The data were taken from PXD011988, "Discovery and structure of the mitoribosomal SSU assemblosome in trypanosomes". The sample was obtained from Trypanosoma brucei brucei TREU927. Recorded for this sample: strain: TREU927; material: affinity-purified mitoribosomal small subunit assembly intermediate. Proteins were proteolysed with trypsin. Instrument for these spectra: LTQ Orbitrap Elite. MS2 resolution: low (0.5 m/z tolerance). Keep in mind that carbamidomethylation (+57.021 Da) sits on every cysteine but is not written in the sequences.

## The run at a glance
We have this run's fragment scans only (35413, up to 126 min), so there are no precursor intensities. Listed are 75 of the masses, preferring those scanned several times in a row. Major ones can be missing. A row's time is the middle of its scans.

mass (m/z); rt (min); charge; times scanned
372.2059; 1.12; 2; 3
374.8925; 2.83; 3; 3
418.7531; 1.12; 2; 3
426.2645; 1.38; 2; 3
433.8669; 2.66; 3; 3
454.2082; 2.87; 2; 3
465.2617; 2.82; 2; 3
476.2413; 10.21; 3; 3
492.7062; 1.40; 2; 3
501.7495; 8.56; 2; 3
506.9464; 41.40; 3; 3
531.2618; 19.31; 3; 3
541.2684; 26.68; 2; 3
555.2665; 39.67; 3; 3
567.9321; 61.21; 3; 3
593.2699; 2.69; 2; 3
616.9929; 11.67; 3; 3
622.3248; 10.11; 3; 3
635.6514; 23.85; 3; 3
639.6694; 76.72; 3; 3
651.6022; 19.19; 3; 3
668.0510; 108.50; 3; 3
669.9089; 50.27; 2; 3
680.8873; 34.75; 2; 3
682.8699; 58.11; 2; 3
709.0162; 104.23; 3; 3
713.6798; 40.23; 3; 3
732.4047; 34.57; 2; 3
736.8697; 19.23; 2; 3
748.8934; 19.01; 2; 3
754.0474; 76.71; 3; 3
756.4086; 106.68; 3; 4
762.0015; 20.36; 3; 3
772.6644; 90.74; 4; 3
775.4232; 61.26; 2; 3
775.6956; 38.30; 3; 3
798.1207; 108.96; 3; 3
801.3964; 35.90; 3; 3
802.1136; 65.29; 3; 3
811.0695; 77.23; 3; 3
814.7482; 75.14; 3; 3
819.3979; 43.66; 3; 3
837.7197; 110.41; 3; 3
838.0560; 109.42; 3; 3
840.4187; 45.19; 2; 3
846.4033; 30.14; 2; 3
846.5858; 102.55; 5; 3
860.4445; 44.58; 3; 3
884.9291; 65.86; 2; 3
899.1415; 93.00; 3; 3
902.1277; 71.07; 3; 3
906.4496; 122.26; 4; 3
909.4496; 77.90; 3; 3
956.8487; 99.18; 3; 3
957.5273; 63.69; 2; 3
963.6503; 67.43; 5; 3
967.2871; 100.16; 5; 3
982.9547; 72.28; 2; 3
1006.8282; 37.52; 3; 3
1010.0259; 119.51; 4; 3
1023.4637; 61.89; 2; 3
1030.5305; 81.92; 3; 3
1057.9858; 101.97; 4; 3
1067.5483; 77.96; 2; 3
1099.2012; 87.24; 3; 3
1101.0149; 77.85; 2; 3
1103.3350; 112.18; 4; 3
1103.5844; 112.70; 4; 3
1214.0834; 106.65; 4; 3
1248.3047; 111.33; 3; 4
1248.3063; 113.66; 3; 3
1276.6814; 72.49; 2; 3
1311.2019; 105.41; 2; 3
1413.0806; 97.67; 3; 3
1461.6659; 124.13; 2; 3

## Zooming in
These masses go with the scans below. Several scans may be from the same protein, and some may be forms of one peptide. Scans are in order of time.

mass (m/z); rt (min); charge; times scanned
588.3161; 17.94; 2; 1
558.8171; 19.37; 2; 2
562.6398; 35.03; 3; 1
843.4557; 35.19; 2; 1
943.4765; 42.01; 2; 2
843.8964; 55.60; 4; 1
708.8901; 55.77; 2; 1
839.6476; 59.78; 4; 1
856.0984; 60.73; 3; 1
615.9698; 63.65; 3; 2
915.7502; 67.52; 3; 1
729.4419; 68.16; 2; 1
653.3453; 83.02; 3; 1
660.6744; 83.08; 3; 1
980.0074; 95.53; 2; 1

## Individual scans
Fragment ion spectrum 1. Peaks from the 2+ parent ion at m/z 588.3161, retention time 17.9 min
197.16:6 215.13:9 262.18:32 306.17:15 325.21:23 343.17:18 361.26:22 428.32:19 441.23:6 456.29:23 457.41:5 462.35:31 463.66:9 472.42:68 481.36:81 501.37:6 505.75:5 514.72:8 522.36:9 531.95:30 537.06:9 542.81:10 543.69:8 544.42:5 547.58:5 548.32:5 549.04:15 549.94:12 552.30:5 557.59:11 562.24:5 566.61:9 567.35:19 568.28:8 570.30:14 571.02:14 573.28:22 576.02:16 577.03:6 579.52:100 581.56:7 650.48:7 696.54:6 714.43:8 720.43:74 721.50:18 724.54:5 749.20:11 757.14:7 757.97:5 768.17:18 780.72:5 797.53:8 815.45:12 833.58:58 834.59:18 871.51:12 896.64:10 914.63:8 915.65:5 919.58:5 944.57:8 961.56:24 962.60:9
Likeliest peptide: LTQLEETVSR
Match confidence: 0.99
Explained peaks:
ion	m/z
y2	262.18
y3	361.26
y4	462.35
y6	720.43
y7	833.58
y8	961.56
y8^2	481.36
y9^2	531.95
b2	215.13
b3	343.17
b4	456.29
b6	714.43
b7	815.45
b8	914.63
y8-NH3	944.57
y8-H2O^2	472.42
b2-H2O	197.16
b3-H2O	325.21
b5-H2O	567.35
b6-H2O	696.54
b7-H2O	797.53
a4	428.32
precursor-H2O^2	579.52
b4 13C	457.41
y6 13C	721.50
y7 13C	834.59
b8 13C	915.65
y8 13C	962.60

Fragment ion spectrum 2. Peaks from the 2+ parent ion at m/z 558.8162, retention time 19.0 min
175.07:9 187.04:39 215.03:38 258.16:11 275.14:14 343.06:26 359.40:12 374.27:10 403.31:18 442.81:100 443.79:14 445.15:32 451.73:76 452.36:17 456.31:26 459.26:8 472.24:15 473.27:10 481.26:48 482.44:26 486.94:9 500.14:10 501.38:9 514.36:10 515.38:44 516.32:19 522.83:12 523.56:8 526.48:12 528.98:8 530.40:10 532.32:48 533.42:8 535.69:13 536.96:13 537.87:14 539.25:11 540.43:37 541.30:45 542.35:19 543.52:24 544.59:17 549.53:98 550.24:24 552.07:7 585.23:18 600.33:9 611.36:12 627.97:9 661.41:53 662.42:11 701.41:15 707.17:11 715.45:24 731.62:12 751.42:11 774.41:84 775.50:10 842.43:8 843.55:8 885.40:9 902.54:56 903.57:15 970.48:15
Likeliest peptide: TLQLESAVQK
Match confidence: 0.99
Explained peaks:
ion	m/z
y2	275.14
y3	374.27
y4	445.15
y5	532.32
y6	661.41
y7	774.41
y8	902.54
y8^2	451.73
b2	215.03
b3	343.06
b4	456.31
b5	585.23
b8	842.43
b9	970.48
y8-NH3	885.40
a2	187.04
precursor-H2O^2	549.53
y5 13C	533.42
y6 13C	662.42
y7 13C	775.50
y8 13C	903.57

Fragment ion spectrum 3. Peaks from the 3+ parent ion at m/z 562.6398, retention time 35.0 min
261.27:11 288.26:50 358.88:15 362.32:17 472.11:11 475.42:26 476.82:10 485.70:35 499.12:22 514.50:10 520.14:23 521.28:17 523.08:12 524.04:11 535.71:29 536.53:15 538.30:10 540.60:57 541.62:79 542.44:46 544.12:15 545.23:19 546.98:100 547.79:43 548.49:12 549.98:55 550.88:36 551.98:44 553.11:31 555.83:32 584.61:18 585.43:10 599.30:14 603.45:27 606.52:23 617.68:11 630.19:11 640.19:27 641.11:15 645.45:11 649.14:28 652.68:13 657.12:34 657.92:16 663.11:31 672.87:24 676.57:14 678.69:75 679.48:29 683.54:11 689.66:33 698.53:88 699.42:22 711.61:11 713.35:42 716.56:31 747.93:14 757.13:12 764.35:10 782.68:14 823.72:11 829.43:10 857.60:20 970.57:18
Likeliest peptide: LREAEEEIIQLTNK
Match confidence: 0.99
Explained peaks:
ion	m/z
y2	261.27
y3	362.32
y4	475.42
y5	603.45
y6	716.56
b5	599.30
b7	857.60
b8	970.57
b8^2	485.70
b10^2	606.52
b11^2	663.11
b12^2	713.35

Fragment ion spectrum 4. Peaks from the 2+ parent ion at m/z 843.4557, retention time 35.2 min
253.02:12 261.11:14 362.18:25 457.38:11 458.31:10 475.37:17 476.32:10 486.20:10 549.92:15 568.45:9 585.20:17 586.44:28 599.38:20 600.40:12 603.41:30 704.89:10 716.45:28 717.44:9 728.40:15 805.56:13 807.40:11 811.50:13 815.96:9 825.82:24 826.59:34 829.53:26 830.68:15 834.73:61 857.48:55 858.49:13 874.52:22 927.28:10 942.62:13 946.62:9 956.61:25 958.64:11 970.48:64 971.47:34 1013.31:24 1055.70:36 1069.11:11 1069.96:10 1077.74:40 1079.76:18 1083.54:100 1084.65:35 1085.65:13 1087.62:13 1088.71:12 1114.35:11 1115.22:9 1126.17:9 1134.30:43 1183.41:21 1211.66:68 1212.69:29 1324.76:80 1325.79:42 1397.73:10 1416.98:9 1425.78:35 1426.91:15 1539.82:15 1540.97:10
Same neutral mass as scan 3, at another charge and at about the same time. The peaks in common include that scan's b5, b7, b8, y2, y3, y4, y5 and y6.
Likeliest peptide: LREAEEEIIQLTNK
Match confidence: 0.99
Explained peaks:
ion	m/z
y2	261.11
y3	362.18
y4	475.37
y5	603.41
y6	716.45
y7	829.53
y8	958.64
y9	1087.62
b5	599.38
b6	728.40
b7	857.48
b8	970.48
b9	1083.54
b10	1211.66
b11	1324.76
b12	1425.78
b13	1539.82
y4-H2O	457.38
y7-H2O	811.50
a12	1397.73
precursor-H2O^2	834.73
y6 13C	717.44
y7 13C	830.68
b7 13C	858.49
b8 13C	971.47
b9 13C	1084.65
b10 13C	1212.69
b11 13C	1325.79
b12 13C	1426.91
b13 13C	1540.97

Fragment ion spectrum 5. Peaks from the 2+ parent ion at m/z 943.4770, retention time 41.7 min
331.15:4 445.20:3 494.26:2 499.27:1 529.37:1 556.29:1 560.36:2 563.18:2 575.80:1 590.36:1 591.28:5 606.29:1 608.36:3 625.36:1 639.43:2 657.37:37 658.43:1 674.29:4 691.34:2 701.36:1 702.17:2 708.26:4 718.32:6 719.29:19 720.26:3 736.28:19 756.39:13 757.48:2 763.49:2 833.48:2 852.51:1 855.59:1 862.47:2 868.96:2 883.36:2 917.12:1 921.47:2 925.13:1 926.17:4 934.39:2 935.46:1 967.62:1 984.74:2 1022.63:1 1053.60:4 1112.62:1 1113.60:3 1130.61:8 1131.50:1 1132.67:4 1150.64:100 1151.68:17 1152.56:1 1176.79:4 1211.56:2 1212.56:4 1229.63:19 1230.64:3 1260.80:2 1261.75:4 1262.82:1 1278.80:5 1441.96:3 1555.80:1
Likeliest peptide: CGINYQPPTVVPGGDLAK
Match confidence: 0.99
Explained peaks:
ion	m/z
y6	560.36
y7	657.37
y8	756.39
y11	1053.60
y12	1150.64
y13	1278.80
y14	1441.96
b4	445.20
b5	608.36
b6	736.28
b10	1130.61
b11	1229.63
y12-H2O	1132.67
y13-NH3	1261.75
b5-NH3	591.28
b6-H2O	718.32
b6-NH3	719.29
b10-NH3	1113.60
b11-H2O	1211.56
b11-NH3	1212.56
a6	708.26
y7 13C	658.43
b6-NH3 13C	720.26
y8 13C	757.48
b10 13C	1131.50
y12 13C	1151.68
b11 13C	1230.64
y13-NH3 13C	1262.82

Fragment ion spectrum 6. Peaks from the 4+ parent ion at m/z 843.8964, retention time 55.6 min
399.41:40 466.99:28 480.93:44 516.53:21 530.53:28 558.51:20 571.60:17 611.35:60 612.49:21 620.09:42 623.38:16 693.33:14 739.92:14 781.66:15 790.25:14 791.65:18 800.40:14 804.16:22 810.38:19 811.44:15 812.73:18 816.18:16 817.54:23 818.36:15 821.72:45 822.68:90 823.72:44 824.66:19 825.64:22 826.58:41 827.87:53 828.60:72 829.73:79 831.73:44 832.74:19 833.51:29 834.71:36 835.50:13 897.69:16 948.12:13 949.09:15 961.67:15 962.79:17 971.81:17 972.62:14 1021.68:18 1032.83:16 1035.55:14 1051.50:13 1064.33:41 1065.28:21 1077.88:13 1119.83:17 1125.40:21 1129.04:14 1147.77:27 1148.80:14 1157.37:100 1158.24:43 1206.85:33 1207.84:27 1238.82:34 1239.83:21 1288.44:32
Likeliest peptide: RAFVHWYVGEGM(ox)EEGEFSEAREDLAALEK as its M+1 isotope
Match confidence: 0.85
Explained peaks:
ion	m/z
y13^2	739.92
y16^2	897.69
y18^2	1035.55
y21^2	1157.37
y22^2	1206.85
y23^2	1288.44
b5	611.35
b6^2	399.41
b7^2	480.93
b8^2	530.53
y19^2 or b18^2	1064.33
b5 13C	612.49

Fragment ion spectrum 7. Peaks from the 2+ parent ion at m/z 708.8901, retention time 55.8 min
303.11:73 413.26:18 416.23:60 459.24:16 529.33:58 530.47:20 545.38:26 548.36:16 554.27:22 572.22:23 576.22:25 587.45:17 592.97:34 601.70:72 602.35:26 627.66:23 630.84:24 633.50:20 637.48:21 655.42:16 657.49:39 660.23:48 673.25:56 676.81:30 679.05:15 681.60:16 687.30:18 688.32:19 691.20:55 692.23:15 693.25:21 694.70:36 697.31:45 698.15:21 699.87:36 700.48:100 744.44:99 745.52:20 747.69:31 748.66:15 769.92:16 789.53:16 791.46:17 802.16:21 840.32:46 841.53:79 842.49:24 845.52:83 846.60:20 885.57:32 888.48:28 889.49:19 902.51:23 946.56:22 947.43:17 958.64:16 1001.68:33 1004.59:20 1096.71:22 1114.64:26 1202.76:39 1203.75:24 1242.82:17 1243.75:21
Likeliest peptide: TIEDLTSQLLQR
Match confidence: 0.99
Explained peaks:
ion	m/z
y2	303.11
y3	416.23
y4	529.33
y5	657.49
y6	744.44
y7	845.52
y8	958.64
y10	1202.76
b4	459.24
b5	572.22
b6	673.25
b8	888.48
b9	1001.68
b10	1114.64
b11	1242.82
b5-H2O	554.27
b6-H2O	655.42
b10-H2O	1096.71
precursor-H2O^2	699.87
y4 13C	530.47
y6 13C	745.52
y7 13C	846.60
b8 13C	889.49
y10 13C	1203.75

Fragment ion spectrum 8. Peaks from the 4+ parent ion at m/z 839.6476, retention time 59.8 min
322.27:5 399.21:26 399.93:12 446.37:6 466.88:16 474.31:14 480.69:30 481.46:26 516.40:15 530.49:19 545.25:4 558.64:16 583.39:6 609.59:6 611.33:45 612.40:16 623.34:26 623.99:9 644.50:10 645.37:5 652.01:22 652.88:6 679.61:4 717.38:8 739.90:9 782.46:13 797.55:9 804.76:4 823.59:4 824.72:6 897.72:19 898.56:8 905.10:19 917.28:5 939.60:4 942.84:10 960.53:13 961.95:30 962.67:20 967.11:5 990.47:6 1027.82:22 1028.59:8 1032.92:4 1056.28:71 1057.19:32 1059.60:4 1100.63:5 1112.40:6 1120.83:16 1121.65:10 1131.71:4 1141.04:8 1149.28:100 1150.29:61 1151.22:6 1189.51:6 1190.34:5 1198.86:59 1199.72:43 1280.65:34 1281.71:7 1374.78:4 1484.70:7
Likeliest peptide: RAFVHWYVGEGMEEGEFSEAREDLAALEK
Match confidence: 0.99
Explained peaks:
ion	m/z
y6	644.50
y13^2	739.90
y14^2	804.76
y16^2	897.72
y17^2	961.95
y19^2	1056.28
y21^2	1149.28
y22^2	1198.86
b4	474.31
b5	611.33
b6	797.55
b6^2	399.21
b7	960.53
b7^2	480.69
b8	1059.60
b8^2	530.49
b11^2	652.01
b12^2	717.38
b16^2	939.60
b23^3	905.10
y22-H2O^2	1189.51
a4	446.37
a5	583.39
y18^2 or b27^3	1027.82
y20^2 or b19^2	1120.83
b5 13C	612.40
y6 13C	645.37

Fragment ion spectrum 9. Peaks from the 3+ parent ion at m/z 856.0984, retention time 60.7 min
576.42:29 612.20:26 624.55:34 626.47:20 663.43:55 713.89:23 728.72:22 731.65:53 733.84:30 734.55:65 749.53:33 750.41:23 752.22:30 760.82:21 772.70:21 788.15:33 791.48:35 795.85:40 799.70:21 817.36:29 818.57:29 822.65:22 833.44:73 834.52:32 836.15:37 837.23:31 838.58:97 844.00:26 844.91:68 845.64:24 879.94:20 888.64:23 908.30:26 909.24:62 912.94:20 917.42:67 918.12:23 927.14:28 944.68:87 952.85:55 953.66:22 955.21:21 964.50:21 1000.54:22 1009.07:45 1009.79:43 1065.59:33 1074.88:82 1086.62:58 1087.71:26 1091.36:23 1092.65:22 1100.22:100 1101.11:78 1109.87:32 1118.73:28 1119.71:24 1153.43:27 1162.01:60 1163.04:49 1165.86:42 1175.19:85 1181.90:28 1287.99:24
Likeliest peptide: AFSLMEAQVQTLREEVASTSGSPK
Match confidence: 0.99
Explained peaks:
ion	m/z
y6	576.42
y7	663.43
y8	734.55
y9	833.44
y11	1091.36
y12^2	624.55
y14^2	731.65
y15^2	795.85
y16^2	844.91
y17^2	909.24
y18^2	944.68
y19^2	1009.07
y20^2	1074.88
b16^2	917.42
b17^2	952.85
b21^2	1118.73
b22^2	1162.01
y9 13C	834.52

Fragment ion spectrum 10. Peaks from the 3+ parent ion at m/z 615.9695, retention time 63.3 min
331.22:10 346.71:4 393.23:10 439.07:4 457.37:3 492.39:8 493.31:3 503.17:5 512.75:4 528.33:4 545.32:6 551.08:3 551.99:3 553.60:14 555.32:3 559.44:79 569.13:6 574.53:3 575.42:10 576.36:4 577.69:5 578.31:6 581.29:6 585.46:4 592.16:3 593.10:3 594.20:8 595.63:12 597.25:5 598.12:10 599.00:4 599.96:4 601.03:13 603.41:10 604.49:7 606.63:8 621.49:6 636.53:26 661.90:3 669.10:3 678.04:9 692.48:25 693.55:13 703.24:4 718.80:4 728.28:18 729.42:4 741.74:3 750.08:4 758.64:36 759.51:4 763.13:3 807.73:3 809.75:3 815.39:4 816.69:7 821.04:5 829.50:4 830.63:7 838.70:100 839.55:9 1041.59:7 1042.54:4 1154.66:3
Likeliest peptide: no confident match

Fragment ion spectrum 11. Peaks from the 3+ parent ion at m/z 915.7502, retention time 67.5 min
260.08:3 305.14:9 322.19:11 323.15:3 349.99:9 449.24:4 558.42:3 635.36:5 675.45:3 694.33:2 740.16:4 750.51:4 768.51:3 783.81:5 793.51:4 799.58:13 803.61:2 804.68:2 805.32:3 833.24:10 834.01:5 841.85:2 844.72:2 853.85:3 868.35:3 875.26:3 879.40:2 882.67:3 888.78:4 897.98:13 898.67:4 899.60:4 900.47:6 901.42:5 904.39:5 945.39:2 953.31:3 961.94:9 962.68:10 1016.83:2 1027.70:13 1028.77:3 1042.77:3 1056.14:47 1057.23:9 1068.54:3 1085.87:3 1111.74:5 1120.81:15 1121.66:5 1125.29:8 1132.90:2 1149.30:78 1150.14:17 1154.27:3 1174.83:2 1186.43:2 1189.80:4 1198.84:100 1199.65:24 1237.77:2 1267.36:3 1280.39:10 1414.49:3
Compared with scan 8, this peptide measures about 610.33 Da lighter. Recurring here: that scan's y13^2, y17^2, y19^2, y21^2 and y22^2. Moved by the same mass: that scan's b7 to 349.99 (b2 here), b8 to 449.24 (b3 here).
Likeliest peptide: WYVGEGMEEGEFSEAREDLAALEK
Match confidence: 0.99
Explained peaks:
ion	m/z
y10^2	558.42
y13^2	740.16
y15^2	833.24
y17^2	961.94
y18^2	1027.70
y19^2	1056.14
y20^2	1120.81
y21^2	1149.30
y22^2	1198.84
y22^3	799.58
y23^2	1280.39
b2	349.99
b3	449.24
b5	635.36
b11	1267.36
b12	1414.49
b7-H2O	805.32
a2	322.19

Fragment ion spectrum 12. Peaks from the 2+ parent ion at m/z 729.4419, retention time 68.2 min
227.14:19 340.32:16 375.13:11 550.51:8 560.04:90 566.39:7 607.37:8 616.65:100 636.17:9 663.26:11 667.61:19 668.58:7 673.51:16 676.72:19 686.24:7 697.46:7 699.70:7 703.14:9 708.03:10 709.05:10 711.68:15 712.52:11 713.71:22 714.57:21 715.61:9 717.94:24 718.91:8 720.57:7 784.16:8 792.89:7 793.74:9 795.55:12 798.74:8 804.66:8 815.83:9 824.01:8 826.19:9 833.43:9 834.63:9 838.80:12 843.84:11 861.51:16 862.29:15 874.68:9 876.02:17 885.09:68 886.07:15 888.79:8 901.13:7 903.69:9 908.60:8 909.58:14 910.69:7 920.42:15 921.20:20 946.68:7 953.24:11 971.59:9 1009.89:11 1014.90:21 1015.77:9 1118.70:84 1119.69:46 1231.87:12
Likeliest peptide: none found

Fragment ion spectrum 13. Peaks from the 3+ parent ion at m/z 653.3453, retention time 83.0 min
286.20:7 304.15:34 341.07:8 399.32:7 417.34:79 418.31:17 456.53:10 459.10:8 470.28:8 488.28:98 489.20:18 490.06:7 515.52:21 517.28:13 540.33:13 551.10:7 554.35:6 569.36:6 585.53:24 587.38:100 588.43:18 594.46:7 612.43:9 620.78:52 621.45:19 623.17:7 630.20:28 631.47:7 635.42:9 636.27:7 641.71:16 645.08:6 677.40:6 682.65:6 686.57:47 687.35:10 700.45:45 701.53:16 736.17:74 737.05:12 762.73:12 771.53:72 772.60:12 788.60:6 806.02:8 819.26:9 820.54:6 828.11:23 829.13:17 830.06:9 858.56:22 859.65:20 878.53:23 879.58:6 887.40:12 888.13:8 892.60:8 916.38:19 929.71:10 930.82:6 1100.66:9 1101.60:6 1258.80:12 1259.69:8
Likeliest peptide: NADTDLGTQLASALVALER
Match confidence: 0.99
Explained peaks:
ion	m/z
y2	304.15
y3	417.34
y4	488.28
y5	587.38
y6	700.45
y7	771.53
y8	858.56
y9	929.71
y17^2	887.40
b5	517.28
b6	630.20
b9	916.38
b10^2	515.52
b11	1100.66
b12^2	594.46
b14^2	686.57
b15^2	736.17
b17^2	828.11
b18^2	892.60
y2-H2O	286.20
y3-H2O	399.32
y4-H2O	470.28
y5-H2O	569.36
y16-H2O^2	820.54
b13-H2O^2	620.78
b14-H2O^2	677.40
y3 13C	418.31
y4 13C	489.20
y5 13C	588.43
y6 13C	701.53
y7 13C	772.60
y9 13C	930.82
b11 13C	1101.60

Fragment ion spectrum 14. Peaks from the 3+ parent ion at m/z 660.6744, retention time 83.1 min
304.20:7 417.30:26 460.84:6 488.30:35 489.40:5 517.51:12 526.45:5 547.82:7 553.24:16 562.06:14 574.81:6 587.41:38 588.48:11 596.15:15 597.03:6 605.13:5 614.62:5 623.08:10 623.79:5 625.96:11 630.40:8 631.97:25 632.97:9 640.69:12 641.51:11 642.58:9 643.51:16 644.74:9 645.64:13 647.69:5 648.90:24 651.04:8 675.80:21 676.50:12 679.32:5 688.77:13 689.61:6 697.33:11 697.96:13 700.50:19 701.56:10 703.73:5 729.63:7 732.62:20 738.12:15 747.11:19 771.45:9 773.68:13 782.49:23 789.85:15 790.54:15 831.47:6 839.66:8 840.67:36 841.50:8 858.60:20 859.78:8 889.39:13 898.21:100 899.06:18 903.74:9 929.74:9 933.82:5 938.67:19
Likeliest peptide: no confident match

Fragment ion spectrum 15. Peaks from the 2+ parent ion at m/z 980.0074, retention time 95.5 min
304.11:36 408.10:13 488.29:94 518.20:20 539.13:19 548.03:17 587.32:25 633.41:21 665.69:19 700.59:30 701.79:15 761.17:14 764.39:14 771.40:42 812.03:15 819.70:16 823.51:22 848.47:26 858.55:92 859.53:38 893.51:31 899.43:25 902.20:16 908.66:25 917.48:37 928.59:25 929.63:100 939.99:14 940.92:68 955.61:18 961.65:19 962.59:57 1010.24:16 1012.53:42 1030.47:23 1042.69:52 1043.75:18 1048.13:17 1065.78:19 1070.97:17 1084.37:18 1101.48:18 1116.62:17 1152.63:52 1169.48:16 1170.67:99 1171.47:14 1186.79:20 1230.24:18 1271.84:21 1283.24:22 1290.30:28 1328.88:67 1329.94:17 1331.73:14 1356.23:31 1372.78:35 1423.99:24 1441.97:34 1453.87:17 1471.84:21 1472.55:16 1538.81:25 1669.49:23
Against scan 13, the neutral mass is about 0.99 Da heavier. Shared peaks include that scan's y2, y4, y5, y6, y8 and y9.
Likeliest peptide: N(deam)ADTDLGTQLASALVALER
Match confidence: 0.95
Explained peaks:
ion	m/z
y2	304.11
y4	488.29
y5	587.32
y6	700.59
y8	858.55
y9	929.63
y10	1042.69
y11	1170.67
y12	1271.84
y13	1328.88
y14	1441.97
b5	518.20
b9	917.48
b10	1030.47
b11	1101.48
b14	1372.78
b15	1471.84
y14-H2O	1423.99
b9-H2O	899.43
b10-H2O	1012.53
b15-H2O	1453.87
y7 or b8-H2O	771.40
y8 13C	859.53
y10 13C	1043.75
y11 13C	1171.47
y13 13C	1329.94

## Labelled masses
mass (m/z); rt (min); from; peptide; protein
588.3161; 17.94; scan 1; LTQLEETVSR; 28H13.465
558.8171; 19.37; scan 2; TLQLESAVQK; 28H13.465
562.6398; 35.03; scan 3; LREAEEEIIQLTNK; 28H13.465
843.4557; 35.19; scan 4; LREAEEEIIQLTNK; 28H13.465
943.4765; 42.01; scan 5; CGINYQPPTVVPGGDLAK; Tubulin alpha chain (Q4GYY5)
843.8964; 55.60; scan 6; RAFVHWYVGEGM(ox)EEGEFSEAREDLAALEK as its M+1 isotope; Tubulin alpha chain (Q4GYY5)
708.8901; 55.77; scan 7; TIEDLTSQLLQR; 28H13.465
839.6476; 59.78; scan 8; RAFVHWYVGEGMEEGEFSEAREDLAALEK; Tubulin alpha chain (Q4GYY5)
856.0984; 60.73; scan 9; AFSLMEAQVQTLREEVASTSGSPK; 28H13.465
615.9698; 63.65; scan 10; unassigned; -
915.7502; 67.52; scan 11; WYVGEGMEEGEFSEAREDLAALEK; Tubulin alpha chain (Q4GYY5)
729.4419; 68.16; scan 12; unassigned; -
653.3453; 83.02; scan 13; NADTDLGTQLASALVALER; 28H13.465
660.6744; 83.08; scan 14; unassigned; -
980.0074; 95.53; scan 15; N(deam)ADTDLGTQLASALVALER; 28H13.465

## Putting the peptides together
- Scans 1, 2, 3, 4, 7, 9, 13 and 15: 6 peptides of NUP-1 protein, putative (28H13.465, Q586V1). These scans cover residues 356-367, 714-723, 749-762, 793-811, 3443-3466 and 3541-3550 of its 3647 residues.
- Scans 5, 6, 8 and 11: 3 peptides of Tubulin alpha chain (TB927.1.2340, Q4GYY5). These scans cover residues 353-370 and 402-430 of its 451 residues.